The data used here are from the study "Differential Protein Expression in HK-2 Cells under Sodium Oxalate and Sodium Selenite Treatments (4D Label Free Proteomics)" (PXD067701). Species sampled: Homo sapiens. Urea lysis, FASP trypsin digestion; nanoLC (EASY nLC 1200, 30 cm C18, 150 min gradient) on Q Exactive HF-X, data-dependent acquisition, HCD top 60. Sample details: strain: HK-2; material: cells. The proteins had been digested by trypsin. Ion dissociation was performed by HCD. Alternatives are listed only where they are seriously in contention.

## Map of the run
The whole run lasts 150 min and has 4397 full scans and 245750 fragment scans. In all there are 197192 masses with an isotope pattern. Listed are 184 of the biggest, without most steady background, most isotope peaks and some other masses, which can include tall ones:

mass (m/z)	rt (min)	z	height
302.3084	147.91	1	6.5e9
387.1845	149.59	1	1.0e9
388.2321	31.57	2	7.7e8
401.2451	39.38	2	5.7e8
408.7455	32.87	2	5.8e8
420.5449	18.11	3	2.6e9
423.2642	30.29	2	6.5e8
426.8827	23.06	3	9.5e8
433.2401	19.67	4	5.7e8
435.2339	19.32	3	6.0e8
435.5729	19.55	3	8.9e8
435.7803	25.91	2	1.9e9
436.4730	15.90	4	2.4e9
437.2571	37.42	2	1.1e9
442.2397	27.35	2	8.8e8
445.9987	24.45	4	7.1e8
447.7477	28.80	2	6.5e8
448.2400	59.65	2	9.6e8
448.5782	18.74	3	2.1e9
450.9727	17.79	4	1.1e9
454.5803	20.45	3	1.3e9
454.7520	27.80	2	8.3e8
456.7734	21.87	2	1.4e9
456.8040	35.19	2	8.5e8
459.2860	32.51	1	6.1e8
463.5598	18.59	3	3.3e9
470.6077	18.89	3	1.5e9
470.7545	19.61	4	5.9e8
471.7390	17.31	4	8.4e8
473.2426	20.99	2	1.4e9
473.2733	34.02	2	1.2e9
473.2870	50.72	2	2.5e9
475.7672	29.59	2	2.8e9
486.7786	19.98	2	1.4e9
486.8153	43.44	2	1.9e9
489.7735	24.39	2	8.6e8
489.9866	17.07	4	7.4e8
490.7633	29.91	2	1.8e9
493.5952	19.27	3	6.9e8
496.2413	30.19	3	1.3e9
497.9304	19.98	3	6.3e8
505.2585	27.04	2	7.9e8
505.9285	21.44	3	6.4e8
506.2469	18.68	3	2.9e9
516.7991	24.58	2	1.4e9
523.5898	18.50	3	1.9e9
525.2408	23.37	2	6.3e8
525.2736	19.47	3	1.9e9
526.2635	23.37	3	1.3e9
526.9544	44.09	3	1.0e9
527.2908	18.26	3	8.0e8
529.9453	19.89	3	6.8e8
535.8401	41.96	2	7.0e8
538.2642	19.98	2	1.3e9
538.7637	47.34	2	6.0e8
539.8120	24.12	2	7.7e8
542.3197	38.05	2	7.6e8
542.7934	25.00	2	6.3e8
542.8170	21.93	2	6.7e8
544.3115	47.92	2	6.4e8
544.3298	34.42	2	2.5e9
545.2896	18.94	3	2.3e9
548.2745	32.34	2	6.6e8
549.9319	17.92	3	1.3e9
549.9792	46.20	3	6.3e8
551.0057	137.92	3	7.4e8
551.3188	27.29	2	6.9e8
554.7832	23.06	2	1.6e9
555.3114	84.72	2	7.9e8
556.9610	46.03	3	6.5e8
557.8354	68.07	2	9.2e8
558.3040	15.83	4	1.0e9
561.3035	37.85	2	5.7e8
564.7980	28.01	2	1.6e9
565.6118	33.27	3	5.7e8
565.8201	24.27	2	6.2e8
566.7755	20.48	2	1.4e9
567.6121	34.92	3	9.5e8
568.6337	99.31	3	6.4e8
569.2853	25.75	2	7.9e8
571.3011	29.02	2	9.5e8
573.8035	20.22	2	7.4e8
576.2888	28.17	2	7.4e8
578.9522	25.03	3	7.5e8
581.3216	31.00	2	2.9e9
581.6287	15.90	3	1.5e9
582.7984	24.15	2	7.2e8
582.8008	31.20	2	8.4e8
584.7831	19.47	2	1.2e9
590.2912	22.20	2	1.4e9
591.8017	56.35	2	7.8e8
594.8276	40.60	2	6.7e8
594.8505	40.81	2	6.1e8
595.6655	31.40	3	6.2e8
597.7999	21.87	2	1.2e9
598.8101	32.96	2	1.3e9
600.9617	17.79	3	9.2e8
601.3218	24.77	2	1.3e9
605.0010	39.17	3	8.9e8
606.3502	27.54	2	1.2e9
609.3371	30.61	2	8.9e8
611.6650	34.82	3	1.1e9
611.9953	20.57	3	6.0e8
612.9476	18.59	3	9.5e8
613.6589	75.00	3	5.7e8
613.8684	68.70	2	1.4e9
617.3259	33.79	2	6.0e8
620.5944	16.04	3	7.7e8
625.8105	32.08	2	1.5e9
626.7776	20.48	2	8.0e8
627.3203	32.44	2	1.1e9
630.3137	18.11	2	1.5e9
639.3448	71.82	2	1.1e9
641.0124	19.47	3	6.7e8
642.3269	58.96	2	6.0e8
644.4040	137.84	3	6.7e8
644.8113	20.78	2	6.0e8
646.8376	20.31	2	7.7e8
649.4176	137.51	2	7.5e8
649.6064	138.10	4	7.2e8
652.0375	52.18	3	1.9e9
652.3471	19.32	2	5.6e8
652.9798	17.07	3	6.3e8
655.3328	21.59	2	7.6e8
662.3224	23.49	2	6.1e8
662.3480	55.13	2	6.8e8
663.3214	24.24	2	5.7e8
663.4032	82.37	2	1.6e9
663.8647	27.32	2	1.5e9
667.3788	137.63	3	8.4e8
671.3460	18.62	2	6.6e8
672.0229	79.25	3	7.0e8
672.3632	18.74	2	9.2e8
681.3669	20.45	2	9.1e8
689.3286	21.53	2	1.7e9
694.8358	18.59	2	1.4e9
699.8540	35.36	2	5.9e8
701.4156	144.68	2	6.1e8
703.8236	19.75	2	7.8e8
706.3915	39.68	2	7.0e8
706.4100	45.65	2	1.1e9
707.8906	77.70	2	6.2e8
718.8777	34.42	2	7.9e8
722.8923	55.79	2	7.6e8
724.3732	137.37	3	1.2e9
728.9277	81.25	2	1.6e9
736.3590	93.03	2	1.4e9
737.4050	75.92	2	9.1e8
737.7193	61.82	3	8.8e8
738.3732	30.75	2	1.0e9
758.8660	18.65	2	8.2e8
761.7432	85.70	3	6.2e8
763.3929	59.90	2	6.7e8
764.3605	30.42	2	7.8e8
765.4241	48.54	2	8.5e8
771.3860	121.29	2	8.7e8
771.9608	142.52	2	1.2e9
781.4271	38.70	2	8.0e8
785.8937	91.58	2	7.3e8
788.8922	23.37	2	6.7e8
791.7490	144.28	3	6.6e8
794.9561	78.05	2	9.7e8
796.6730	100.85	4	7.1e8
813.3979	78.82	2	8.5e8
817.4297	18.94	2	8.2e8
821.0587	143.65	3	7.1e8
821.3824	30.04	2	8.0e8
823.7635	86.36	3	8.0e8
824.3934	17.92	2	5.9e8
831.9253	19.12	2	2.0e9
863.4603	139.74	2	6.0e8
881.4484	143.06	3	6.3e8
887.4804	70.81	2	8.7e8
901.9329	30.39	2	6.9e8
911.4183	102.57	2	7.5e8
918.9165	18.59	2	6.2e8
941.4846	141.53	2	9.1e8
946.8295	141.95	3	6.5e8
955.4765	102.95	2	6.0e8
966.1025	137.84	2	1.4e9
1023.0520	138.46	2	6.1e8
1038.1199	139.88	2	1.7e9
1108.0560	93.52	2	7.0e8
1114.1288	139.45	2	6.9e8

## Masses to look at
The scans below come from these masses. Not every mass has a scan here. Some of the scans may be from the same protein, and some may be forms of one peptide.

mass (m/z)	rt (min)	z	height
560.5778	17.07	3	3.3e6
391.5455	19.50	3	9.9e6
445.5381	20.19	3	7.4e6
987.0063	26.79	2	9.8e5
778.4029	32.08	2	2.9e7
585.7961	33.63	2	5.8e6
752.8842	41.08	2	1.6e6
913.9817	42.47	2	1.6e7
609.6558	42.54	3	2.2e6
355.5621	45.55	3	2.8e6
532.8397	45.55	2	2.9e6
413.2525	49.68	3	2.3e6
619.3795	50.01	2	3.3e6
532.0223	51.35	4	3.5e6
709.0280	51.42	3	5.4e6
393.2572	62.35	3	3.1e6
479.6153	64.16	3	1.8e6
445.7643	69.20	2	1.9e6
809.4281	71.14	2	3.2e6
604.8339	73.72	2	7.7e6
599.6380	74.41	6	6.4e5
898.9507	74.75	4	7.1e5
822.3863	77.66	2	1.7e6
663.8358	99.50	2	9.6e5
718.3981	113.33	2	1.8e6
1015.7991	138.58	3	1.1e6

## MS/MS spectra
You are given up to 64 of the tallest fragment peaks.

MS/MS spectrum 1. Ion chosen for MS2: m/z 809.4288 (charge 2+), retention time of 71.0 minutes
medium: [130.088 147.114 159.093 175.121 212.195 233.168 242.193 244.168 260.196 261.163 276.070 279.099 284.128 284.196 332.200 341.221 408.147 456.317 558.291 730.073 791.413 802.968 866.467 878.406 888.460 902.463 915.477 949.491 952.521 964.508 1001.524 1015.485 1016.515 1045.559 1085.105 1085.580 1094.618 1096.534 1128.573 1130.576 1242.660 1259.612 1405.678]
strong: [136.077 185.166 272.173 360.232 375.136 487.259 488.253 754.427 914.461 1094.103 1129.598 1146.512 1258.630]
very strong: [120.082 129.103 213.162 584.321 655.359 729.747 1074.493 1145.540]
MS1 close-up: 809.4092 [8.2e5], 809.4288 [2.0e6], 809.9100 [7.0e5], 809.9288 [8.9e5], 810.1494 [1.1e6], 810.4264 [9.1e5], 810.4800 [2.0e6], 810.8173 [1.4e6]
Hits:
* LVFLAC(+57.02)C(+57.02)VAPTNPR, almost certain, 99%
Peak annotations: y5 584.32; y10 1145.54; y9 1074.49; y6 655.36; b2 213.16; F immonium 120.08; b3 360.23; y8 914.46; a2 185.17; y7 754.43; y2 272.17; y1 175.12; y12 1405.68; int FL 261.16; b9-H2O 1016.52; int FL-CO 233.17; int FLA 332.20

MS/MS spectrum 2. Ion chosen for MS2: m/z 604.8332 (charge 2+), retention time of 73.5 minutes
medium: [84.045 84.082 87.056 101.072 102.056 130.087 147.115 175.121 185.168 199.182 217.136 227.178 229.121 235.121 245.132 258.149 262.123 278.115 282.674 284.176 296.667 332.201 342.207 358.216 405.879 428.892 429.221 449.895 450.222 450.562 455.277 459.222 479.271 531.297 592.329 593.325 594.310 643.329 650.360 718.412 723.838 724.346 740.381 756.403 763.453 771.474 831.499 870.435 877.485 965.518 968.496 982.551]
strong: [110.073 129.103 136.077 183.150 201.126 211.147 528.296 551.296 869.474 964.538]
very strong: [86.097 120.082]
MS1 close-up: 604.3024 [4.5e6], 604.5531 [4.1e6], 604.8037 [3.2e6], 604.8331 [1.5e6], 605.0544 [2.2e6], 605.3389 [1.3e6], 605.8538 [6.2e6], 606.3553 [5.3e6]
Hits:
* FPSNLVSAAFR, almost certain, 99%
Peak annotations: L/I immonium 86.10; F immonium 120.08; b9-H2O 869.47; y9 964.54; y5 551.30; y6 650.36; y10 2+ 531.30; y8 877.49; N immonium 87.06; y1 175.12; b2 245.13; a2 217.14; int VSA 258.15; y7 763.45; b9-NH3 870.44

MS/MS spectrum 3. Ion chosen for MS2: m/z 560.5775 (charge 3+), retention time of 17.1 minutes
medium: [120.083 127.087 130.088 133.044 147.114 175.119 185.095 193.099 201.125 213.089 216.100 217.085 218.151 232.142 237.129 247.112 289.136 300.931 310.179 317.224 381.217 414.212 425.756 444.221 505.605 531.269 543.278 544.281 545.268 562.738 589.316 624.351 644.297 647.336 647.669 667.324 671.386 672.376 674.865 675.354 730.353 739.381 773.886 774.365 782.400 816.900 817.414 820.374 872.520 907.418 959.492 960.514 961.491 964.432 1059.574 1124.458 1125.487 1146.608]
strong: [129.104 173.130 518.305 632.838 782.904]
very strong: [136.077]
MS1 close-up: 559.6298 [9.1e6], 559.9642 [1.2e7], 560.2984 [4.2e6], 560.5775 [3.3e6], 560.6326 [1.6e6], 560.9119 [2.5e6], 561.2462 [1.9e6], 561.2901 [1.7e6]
Hits:
* AGYTYC(+57.02)GSC(+57.02)AAHAYK, almost certain, 98%
Peak annotations: Y immonium 136.08; y1-H2O 129.10; y1 147.11; y9 964.43; y10 2+ 562.74; C(cam) immonium 133.04; y1-NH3 130.09; y10 1124.46; y2 310.18; y5 589.32; y8 907.42; y3 381.22; y7 820.37

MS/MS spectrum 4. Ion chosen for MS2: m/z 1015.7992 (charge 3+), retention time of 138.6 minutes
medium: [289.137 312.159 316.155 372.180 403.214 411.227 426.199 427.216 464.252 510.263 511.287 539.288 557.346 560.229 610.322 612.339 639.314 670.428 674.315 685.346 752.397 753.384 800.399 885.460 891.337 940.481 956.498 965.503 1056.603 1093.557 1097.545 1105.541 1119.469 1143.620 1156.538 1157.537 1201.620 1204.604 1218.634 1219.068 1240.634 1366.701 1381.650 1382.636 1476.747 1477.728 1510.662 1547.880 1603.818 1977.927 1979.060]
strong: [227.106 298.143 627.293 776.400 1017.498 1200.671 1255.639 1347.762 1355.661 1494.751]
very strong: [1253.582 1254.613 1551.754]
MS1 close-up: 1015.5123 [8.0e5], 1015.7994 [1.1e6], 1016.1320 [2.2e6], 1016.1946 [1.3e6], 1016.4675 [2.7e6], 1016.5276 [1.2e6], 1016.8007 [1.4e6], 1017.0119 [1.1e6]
Hits:
* SDLWSC(+57.02)GITAIEMAEGAPPLC(+57.02)DMHPMR, about even, 60%
Peak annotations: y10 1253.58; y10 2+ 627.29; b3-H2O 298.14; y12 1381.65; y3 403.21; b3 316.16; y9 isotope 1157.54; y9 1156.54; b11 1204.60; y13 1510.66; y2-NH3 289.14

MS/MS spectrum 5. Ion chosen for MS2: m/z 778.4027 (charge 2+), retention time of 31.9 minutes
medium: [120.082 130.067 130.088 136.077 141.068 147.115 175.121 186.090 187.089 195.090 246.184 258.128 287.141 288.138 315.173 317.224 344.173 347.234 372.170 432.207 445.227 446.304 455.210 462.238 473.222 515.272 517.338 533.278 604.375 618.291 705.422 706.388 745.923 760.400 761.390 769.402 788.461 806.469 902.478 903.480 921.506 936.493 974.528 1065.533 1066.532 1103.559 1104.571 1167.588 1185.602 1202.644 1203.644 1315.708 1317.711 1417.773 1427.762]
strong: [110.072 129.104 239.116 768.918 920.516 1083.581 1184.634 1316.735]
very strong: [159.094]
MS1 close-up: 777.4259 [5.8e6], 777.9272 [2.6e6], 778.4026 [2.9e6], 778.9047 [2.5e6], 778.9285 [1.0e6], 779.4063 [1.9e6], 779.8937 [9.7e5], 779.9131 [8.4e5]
Hits:
* GGAWTYNTTSAVTVK, almost certain, 99%
Peak annotations: W immonium 159.09; y10 1083.58; y11 1184.63; y9 920.52; y1-H2O 129.10; y3 347.23; y8 806.47; y1 147.12; precursor-H2O 2+ 769.40; y7 705.42; Y immonium 136.08; b5 473.22; b4 372.17; y6 604.38; y9-NH3 903.48; y2 246.18; y11-NH3 1167.59; b3 186.09; b5-H2O 455.21; y8-H2O 788.46; y1-NH3 130.09; a5 445.23; int WT 288.14; y4 446.30; y5 517.34; int AW 258.13

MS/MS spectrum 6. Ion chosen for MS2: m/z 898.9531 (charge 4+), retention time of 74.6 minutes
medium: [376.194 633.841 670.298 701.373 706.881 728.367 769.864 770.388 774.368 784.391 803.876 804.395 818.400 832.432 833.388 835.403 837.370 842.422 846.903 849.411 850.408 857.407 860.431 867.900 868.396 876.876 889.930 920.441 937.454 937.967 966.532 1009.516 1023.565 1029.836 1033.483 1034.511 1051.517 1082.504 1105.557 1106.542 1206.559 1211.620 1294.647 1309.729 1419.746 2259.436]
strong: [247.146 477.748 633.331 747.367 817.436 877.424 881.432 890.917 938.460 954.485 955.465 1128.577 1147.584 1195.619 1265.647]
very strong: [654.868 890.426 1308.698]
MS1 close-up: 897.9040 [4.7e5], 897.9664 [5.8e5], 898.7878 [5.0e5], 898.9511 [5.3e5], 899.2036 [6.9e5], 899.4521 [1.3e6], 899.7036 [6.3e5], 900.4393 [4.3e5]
Hits:
* VFEMSQDKNLYHNLC(+57.02)TSLFPTIHGNDEVKR, about even, 60%
Peak annotations: y7 817.44; y8 954.49; y11 1265.65; y11 2+ 633.33; y8 2+ 477.75; b2 247.15; y16 2+ 937.45; b13 2+ 803.88; b18-NH3 2+ 1082.50; b14 2+ 860.43; y12 2+ 706.88; b3 376.19

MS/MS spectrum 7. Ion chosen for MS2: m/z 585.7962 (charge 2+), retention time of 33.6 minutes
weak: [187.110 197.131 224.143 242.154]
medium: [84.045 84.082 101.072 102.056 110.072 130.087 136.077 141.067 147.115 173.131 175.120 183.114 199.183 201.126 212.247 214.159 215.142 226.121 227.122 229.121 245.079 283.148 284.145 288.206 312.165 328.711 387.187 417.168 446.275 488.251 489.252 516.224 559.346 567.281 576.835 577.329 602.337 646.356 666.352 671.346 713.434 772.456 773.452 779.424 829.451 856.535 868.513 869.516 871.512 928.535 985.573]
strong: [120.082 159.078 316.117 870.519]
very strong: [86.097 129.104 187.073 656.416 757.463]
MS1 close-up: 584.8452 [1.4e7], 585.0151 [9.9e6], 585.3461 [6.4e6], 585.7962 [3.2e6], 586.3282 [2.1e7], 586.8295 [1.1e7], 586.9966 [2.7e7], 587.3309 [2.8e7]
Hits:
* EDFIVEQYK, more likely than not, 75%
Peak annotations: L/I immonium 86.10; y1-H2O 129.10; F immonium 120.08; y5 666.35; K-NH3 immonium 84.08; a1 102.06; Y immonium 136.08; y1 147.12; E-H2O immonium 84.05; Q immonium 101.07; b2 245.08; y4 2+ 284.15; y4 567.28; y1-NH3 130.09

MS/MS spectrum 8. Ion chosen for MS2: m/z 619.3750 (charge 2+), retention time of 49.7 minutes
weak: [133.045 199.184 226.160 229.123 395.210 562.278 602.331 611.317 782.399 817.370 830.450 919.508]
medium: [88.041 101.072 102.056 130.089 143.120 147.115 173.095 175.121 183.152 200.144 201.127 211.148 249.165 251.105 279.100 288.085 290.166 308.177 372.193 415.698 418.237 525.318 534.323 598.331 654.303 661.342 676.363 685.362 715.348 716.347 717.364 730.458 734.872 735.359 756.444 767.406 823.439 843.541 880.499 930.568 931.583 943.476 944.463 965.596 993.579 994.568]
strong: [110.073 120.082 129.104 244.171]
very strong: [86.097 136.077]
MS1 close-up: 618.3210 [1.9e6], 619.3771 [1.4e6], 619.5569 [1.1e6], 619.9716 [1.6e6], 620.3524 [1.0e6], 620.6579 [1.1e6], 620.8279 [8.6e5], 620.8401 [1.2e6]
Hits:
* GIHSLEVLITR, more likely than not, 80%
Peak annotations: L/I immonium 86.10; H immonium 110.07; y8 930.57; y9 2+ 534.32; y1 175.12; E immonium 102.06; y7 843.54; y9-H2O 2+ 525.32; y6 730.46; b3 308.18; b3-H2O 290.17; a2 143.12; b4 395.21

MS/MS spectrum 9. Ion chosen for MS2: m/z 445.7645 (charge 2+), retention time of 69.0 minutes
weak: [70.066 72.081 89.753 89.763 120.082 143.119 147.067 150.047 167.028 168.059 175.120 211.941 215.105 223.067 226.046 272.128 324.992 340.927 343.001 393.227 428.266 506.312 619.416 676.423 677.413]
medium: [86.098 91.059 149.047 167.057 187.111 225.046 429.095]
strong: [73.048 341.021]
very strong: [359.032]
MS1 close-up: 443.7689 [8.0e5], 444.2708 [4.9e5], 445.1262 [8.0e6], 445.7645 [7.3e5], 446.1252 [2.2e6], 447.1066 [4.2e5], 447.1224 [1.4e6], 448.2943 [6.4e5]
Hits:
* DVGLLFAR, more likely than not, 75%
Peak annotations: a2 187.11; L/I immonium 86.10; y6 676.42; V immonium 72.08; y4 506.31; b2 215.11; F immonium 120.08; y3 393.23; b3 272.13; y1 175.12

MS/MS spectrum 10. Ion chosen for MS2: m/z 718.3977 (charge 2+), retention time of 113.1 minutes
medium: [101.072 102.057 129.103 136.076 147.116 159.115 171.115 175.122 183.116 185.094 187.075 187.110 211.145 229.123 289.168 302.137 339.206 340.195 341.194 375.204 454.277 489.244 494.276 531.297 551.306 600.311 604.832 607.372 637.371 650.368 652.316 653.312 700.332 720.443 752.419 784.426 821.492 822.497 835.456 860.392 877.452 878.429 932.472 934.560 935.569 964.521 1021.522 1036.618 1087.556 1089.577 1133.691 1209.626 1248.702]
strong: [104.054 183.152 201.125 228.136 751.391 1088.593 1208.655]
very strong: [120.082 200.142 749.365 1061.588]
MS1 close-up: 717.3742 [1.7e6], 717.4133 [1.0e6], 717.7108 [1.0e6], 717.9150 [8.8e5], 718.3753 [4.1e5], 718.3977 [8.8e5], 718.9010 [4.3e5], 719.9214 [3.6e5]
Relative to scan 2, this peptide measures about 227.13 Da heavier. Recurring here: that scan's y1, y5, y6, y9 and y10 2+.
Hits:
* NIFPSNLVSAAFR, highly likely, 90%
Peak annotations: y10 1061.59; a2 200.14; F immonium 120.08; b2 228.14; y11 1208.66; y1 175.12; b3 375.20; y10 2+ 531.30; y6 650.37; y5 551.31; y11 2+ 604.83; y9 964.52

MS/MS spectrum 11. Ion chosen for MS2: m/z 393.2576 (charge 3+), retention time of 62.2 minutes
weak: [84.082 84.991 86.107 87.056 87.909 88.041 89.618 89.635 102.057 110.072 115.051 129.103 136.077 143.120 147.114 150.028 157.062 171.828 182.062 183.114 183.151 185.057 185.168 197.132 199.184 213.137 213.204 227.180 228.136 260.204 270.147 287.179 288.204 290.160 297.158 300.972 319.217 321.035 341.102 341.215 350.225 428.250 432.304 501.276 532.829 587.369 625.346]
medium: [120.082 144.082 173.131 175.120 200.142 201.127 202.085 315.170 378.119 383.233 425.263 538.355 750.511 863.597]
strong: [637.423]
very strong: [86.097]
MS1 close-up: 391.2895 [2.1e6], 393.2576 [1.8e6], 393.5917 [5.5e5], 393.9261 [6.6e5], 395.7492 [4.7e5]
Hits:
* ISNLIVLHLR, almost certain, 99%
Peak annotations: L/I immonium 86.10; y5 637.42; int SN 202.09; y6 750.51; y4 538.36; b3 315.17; y3 425.26; y1 175.12; int NL-CO 200.14; a2 173.13; y7 863.60; b2 201.13; int NL 228.14; y2 288.20; int LI-CO 199.18; y7 2+ 432.30; b4 428.25; y5 2+ 319.22; y9 2+ 532.83; H immonium 110.07; b2-H2O 183.11; N immonium 87.06; a3 287.18; int VLH 350.23; y3 2+ 213.14; b3-H2O 297.16; int LI 227.18

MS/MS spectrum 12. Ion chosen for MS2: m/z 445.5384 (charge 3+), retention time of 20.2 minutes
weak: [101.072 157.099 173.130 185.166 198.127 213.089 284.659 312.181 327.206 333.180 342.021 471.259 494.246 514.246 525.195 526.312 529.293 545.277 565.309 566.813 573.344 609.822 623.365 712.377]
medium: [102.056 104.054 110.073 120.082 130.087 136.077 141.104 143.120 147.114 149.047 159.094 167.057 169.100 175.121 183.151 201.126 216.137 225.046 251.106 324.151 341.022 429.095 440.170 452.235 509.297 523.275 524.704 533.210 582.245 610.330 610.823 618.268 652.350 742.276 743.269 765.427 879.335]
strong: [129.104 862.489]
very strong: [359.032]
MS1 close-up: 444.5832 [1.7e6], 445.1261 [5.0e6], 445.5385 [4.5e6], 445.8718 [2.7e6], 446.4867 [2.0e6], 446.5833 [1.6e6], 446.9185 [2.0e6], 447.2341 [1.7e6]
Hits:
* VGIWHC(+57.02)GSC(+57.02)MK, almost certain, 99%
Peak annotations: a2 129.10; H immonium 110.07; W immonium 159.09; y6 742.28; y1 147.11; y7 2+ 440.17; y10 2+ 618.27; y7 879.34; y8 2+ 533.21; y1-NH3 130.09; M immonium 104.05; y5 582.25; y8-NH3 2+ 524.70; b2 157.10

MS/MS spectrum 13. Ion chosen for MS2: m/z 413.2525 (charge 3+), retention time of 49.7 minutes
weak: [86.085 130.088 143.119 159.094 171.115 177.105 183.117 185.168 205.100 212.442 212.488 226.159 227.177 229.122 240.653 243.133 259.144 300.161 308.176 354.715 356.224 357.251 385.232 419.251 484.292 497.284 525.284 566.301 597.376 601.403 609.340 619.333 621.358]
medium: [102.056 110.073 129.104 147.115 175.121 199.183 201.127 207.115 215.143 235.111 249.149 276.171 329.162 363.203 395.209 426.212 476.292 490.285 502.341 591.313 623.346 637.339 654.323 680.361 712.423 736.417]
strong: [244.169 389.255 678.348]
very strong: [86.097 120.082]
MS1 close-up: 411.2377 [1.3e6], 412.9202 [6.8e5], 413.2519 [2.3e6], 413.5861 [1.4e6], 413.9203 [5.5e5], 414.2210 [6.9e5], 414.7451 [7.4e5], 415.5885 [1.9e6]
Hits:
* GIHSLEVLITR, almost certain, 99%
Peak annotations: L/I immonium 86.10; y3 389.26; y4 502.34; y1 175.12; b6 637.34; y2 276.17; E immonium 102.06; b7 736.42; H immonium 110.07; b4 395.21; b5-H2O 490.29; y2-NH3 259.14; b3 308.18; a2 143.12; b6-H2O 619.33; a6 609.34; b2 171.12

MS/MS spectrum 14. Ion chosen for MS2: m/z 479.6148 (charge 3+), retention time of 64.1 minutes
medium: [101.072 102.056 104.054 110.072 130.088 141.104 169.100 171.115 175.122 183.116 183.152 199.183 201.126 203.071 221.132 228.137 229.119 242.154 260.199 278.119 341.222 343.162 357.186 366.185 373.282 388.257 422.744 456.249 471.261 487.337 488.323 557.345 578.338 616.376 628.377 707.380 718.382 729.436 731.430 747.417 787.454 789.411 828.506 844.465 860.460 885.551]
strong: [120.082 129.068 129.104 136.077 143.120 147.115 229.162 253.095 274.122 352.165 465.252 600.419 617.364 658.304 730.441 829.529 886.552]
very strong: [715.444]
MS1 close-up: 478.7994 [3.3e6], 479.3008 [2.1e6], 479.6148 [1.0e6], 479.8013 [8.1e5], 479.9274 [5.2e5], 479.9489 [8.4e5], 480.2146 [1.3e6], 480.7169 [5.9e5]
Hits:
* DHVLIELTQAGLK, almost certain, 99%
Peak annotations: y1-H2O 129.10; y1 147.12; b4 465.25; y7 730.44; b3 352.17; b2 253.10; y6 617.36; E immonium 102.06; y1-NH3 130.09; y2 260.20; Q immonium 101.07; b6 707.38; H immonium 110.07; b5 578.34; y4 388.26; int AGL 242.15

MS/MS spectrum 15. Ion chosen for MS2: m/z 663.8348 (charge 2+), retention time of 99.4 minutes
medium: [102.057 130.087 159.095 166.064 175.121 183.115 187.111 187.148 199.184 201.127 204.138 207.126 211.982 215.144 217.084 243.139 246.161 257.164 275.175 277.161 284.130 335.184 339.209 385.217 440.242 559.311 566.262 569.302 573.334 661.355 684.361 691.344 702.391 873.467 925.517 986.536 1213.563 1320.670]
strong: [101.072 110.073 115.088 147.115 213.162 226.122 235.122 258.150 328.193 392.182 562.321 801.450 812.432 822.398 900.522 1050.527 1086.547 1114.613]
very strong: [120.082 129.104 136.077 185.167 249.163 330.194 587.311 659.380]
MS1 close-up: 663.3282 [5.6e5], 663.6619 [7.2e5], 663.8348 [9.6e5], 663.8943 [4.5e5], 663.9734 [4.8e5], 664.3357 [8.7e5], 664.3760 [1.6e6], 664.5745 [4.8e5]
Hits:
* IYDIMNELMGK, highly likely, 90%
Peak annotations: Y immonium 136.08; y1-H2O 129.10; a2 249.16; y9 1050.53; b3 392.18; y1 147.12; y7 822.40; y2-NH3 187.11; y10 1213.56; y2 204.14; E immonium 102.06; y3 335.18; y1-NH3 130.09; y6 691.34; b2 277.16

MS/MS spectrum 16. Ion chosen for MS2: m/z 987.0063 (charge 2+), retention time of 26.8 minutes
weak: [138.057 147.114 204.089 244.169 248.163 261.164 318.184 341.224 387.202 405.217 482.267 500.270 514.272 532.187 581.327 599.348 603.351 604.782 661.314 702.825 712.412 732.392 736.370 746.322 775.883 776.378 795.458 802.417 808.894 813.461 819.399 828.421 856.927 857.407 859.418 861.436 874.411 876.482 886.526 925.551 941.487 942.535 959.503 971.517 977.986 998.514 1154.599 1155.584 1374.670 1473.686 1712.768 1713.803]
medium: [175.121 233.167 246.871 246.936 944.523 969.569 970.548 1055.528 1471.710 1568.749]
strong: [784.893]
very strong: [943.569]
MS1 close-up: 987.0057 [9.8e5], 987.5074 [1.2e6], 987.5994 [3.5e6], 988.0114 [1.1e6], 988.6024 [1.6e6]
Hits:
* FIGSPPGYVGHEEGGQLTK, almost certain, 99%
Peak annotations: y15 2+ 784.89; y14 1471.71; y15 1568.75; a2 233.17; y10 1055.53; b2 261.16; y14 2+ 736.37; y11 1154.60; y2 248.16; y17 2+ 856.93; precursor-H2O 2+ 977.99; y15-NH3 2+ 776.38; y16 2+ 828.42; y9 998.51; y13 1374.67; b3 318.18; b4-H2O 387.20; y15-H2O 2+ 775.88; y1 147.11; y8 861.44; y6 603.35; y7 732.39; int PPGYV 514.27; b8 819.40; b4 405.22

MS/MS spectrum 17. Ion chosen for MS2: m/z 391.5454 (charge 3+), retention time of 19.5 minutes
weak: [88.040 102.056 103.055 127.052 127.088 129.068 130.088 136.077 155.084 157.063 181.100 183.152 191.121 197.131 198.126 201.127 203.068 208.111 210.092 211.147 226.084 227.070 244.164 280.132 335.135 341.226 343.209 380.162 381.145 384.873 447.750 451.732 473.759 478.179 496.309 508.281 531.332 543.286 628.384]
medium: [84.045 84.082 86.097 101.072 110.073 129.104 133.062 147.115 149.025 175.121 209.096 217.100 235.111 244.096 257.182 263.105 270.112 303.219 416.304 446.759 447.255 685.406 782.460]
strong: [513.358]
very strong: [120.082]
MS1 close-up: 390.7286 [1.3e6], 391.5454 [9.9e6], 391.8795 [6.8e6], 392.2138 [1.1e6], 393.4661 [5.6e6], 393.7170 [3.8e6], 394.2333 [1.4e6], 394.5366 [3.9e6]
Hits:
* FDQPGDPLKR, almost certain, 99%
Peak annotations: F immonium 120.08; y4 513.36; y4 2+ 257.18; L/I immonium 86.10; Q immonium 101.07; y7 782.46; y1 175.12; y8-NH3 2+ 447.26; y8-H2O 2+ 446.76; y6 685.41; Q-NH3 immonium 84.05; a2 235.11; int PGD 270.11; K-NH3 immonium 84.08; int DQ 244.10; b2 263.11; y3 416.30; y2 303.22; D immonium 88.04; int PG 155.08; y5 628.38; y6 2+ 343.21; int PL-CO 183.15; int PG-CO 127.09; int PL 211.15

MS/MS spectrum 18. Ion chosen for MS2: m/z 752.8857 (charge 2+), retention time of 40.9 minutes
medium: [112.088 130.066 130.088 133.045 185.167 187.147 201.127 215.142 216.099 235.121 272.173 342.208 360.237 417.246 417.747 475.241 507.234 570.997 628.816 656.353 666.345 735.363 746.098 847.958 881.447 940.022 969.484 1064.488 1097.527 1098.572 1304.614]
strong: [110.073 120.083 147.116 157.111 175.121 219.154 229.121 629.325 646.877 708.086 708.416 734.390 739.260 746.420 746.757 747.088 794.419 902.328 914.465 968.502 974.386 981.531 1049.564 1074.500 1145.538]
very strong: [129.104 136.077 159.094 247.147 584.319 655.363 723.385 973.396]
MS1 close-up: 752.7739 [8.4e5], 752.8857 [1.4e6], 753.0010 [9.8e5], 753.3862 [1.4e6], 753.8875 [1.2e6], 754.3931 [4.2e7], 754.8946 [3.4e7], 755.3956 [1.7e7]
Against scan 1, the neutral mass is about 113.09 Da lighter. The peaks in common include scan 1's y1, y2, y5, y6, y8, y9 and y10. Moved by the same mass: scan 1's b3 to 247.15 (b2 here).
Hits:
* VFLAC(+57.02)C(+57.02)VAPTNPR, almost certain, 99%
Peak annotations: y5 584.32; b2 247.15; y6 655.36; y9 1074.50; F immonium 120.08; y1 175.12; y10 1145.54; y8 914.47; a2 219.15; y1-H2O 157.11; y2 272.17; R-NH3 immonium 112.09; b3 360.24; C(cam) immonium 133.05

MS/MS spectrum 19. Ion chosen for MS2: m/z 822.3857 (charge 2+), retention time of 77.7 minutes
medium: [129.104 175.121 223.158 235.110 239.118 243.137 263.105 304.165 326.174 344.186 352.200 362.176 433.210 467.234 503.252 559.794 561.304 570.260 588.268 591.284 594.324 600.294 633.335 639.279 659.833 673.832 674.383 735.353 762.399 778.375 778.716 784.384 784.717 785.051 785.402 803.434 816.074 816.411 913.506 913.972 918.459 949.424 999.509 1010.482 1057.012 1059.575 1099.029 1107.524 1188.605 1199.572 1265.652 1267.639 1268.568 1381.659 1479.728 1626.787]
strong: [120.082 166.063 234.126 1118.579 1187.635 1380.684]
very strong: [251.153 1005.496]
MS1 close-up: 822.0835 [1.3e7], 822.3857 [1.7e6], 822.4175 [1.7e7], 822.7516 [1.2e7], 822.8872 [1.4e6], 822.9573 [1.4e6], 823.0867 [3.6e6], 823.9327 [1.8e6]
Hits:
* DFLEEFQSSDGEIK, more likely than not, 80%
Peak annotations: F immonium 120.08; y12 1381.66; y1-H2O 129.10; b2 263.11; a2 235.11; y7 735.35; y10 2+ 570.26; y9 1010.48; y11 1268.57

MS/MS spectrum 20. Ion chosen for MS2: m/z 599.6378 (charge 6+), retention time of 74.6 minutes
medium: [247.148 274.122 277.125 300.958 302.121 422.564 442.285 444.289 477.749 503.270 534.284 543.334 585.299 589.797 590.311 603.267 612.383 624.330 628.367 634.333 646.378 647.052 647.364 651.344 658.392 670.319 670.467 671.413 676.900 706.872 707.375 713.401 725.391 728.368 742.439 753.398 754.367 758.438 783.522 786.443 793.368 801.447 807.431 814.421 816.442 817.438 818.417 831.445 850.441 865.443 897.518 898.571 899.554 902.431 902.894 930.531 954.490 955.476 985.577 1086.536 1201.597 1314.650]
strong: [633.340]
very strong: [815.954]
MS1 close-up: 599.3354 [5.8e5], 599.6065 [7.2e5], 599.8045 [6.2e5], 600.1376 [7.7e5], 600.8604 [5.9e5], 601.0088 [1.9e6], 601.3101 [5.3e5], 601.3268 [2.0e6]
Hits:
* VFEMSQDKNLYHNLC(+57.02)TSLFPTIHGNDEVKR, about even, 60%
Peak annotations: y11 2+ 633.34; y8 2+ 477.75; y7 817.44; y8 954.49; y12 2+ isotope 707.38; y12 2+ 706.87; y11 3+ 422.56; b2 247.15; y9 2+ 534.28; y11-H2O 2+ 624.33; y22 2+ 1314.65

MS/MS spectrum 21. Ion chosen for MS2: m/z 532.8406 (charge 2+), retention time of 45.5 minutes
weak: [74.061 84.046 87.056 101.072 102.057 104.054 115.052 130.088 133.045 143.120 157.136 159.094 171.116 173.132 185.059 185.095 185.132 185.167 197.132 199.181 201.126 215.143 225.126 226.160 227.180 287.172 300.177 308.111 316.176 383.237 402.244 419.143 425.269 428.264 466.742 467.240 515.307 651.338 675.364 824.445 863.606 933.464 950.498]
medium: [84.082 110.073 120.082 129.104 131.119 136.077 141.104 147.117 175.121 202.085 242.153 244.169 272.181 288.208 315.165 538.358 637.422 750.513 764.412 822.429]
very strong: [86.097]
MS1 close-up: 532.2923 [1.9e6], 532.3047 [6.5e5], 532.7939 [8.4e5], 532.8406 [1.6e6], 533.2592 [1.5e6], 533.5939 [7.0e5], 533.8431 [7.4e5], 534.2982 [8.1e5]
Compared with scan 11, this peptide measures about 113.08 Da lighter. Recurring here: that scan's y1, y2, y3, y4, y5, y6 and y7. Moved by the same mass: that scan's b3 to 202.09 (b2 here), b4 to 315.17 (b3 here).
Hits:
* SNLIVLHLR, almost certain, 99%
Peak annotations: L/I immonium 86.10; b2 202.09; y5 637.42; y6 750.51; b3 315.17; y1 175.12; H immonium 110.07; y4 538.36; y2 288.21; y7 863.61; int LI-CO 199.18; N immonium 87.06; y3 425.27; a3 287.17; b4 428.26; b2-NH3 185.06; int LI 227.18

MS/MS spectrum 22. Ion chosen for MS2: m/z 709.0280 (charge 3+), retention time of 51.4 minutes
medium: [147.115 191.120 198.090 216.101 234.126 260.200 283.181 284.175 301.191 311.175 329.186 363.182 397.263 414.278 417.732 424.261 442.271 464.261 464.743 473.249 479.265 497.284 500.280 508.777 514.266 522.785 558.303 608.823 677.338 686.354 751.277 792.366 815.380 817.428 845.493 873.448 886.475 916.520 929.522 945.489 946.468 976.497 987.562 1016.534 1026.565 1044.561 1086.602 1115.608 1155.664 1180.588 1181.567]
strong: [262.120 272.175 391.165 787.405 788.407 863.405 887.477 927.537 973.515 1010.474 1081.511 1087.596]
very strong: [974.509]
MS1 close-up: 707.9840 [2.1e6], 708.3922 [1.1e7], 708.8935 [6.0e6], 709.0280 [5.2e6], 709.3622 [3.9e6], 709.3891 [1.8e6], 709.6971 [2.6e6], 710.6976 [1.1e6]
Hits:
* DKHPPELQVAFADC(+57.02)AADIK, almost certain, 99%
Peak annotations: a10 1087.60; y9 1010.47; y8 863.41; y10 1081.51; y7 792.37; b8 945.49; y5-NH3 500.28; y6 677.34; b8 2+ 473.25; y2 260.20; y11 1180.59; b10 2+ 558.30; b10 1115.61; b9 2+ 522.79; y1 147.12; b7 817.43; b9 1044.56; b9-NH3 2+ 514.27; b3-H2O 363.18
Probably mixed in: GGTLLSVTGEVEPR/2 at m/z 707.89, with b3 216.10; y2 272.18; b4 329.19; b5 442.27; y6 686.35; y7 787.41; y8 886.48

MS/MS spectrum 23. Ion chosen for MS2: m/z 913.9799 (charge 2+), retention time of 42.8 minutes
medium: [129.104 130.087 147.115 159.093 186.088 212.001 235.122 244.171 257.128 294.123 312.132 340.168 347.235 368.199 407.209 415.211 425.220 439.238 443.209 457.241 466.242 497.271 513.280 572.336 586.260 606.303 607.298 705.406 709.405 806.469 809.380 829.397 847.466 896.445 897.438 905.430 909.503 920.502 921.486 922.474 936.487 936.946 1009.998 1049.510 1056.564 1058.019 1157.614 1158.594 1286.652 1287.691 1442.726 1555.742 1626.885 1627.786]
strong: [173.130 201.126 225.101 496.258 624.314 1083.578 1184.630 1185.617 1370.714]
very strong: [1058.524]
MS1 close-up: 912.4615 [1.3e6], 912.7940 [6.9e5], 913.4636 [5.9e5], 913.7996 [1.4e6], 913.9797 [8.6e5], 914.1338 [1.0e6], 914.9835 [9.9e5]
Relative to scan 5, this peptide measures about 271.15 Da heavier. Shared peaks include scan 5's y1, y3, y7, y8, y9, y10 and y11. Moved by the same mass: scan 5's b3 to 457.24 (b6 here).
Hits:
* TVAGGAWTYNTTSAVTVK, almost certain, 99%
Peak annotations: y11 1184.63; a2 173.13; y10 1083.58; b2 201.13; y12 1370.71; b6-H2O 439.24; y1-H2O 129.10; y9 920.50; a3 244.17; y1 147.12; y3 347.24; b5-H2O 368.20; int AGGA 257.13; W immonium 159.09; y7 705.41; y8 806.47; b6 457.24; int AGG 186.09; y1-NH3 130.09
Probably mixed in: SHSLAQPPEFDSGVETFSIHAEKPK/3 at m/z 913.47, with b2 225.10; b3 312.13; b4 425.22; b5 496.26; b6 624.31; y6 709.41

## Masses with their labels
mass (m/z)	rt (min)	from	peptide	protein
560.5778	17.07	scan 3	AGYTYC(+57.02)GSC(+57.02)AAHAYK	MEMO1
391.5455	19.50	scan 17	FDQPGDPLKR	PTCD3
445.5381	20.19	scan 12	VGIWHC(+57.02)GSC(+57.02)MK	RPL37A
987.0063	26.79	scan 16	FIGSPPGYVGHEEGGQLTK	CLPB (or a close relative)
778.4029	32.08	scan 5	GGAWTYNTTSAVTVK	RPL37A
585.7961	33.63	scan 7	EDFIVEQYK (uncertain)	MCM6, if the peptide is right
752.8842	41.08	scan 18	VFLAC(+57.02)C(+57.02)VAPTNPR	MCM6
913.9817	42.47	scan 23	TVAGGAWTYNTTSAVTVK	RPL37A
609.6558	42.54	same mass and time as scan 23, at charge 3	TVAGGAWTYNTTSAVTVK	RPL37A
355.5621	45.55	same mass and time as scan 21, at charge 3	SNLIVLHLR	MCM6
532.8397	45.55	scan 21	SNLIVLHLR	MCM6
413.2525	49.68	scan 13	GIHSLEVLITR	CLPB (or a close relative)
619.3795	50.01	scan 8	GIHSLEVLITR (uncertain)	CLPB (or a close relative), if the peptide is right
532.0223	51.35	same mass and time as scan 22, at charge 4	DKHPPELQVAFADC(+57.02)AADIK	PTCD3
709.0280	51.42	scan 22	DKHPPELQVAFADC(+57.02)AADIK	PTCD3
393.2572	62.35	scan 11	ISNLIVLHLR	MCM6
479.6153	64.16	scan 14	DHVLIELTQAGLK	MCM6
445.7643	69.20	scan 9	DVGLLFAR (uncertain)	SLC1A5, if the peptide is right
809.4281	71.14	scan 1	LVFLAC(+57.02)C(+57.02)VAPTNPR	MCM6
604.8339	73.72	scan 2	FPSNLVSAAFR	SLC1A5
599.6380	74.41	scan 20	VFEMSQDKNLYHNLC(+57.02)TSLFPTIHGNDEVKR (uncertain)	MCM6, if the peptide is right
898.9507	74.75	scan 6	VFEMSQDKNLYHNLC(+57.02)TSLFPTIHGNDEVKR (uncertain)	MCM6, if the peptide is right
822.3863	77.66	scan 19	DFLEEFQSSDGEIK (uncertain)	MCM6, if the peptide is right
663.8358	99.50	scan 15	IYDIMNELMGK	PTCD3
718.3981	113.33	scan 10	NIFPSNLVSAAFR	SLC1A5
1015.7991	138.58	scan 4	SDLWSC(+57.02)GITAIEMAEGAPPLC(+57.02)DMHPMR (uncertain)	MAP4K4, if the peptide is right

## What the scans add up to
- Scans 1, 11, 14, 18 and 21: 5 peptides of DNA replication licensing factor MCM6 (MCM6, Q14566). These scans cover residues 296-309, 723-732 and 784-796 of its 821 residues. Scans 6, 7, 19 and 20 may belong here too.
- Scans 2 and 10: 2 peptides of Neutral amino acid transporter B(0) (SLC1A5, Q15758). These scans cover residues 190-202 of its 541 residues. Scan 9 may belong here too.
- Scans 5, 12 and 23: 3 peptides of Large ribosomal subunit protein eL43 (RPL37A, P61513). These scans cover residues 52-80 of its 92 residues.
- Scans 13 and 16: 2 peptides of Isoform 2 of Mitochondrial disaggregase (CLPB, Q9H078-2). These scans cover residues 210-220 and 393-411 of its 677 residues. Each could also come from a close relative. Scan 8 may belong here too.
- Scans 15, 17 and 22: 3 peptides of Small ribosomal subunit protein mS39 (PTCD3, Q96EY7). These scans cover residues 379-388, 393-403 and 538-556 of its 689 residues.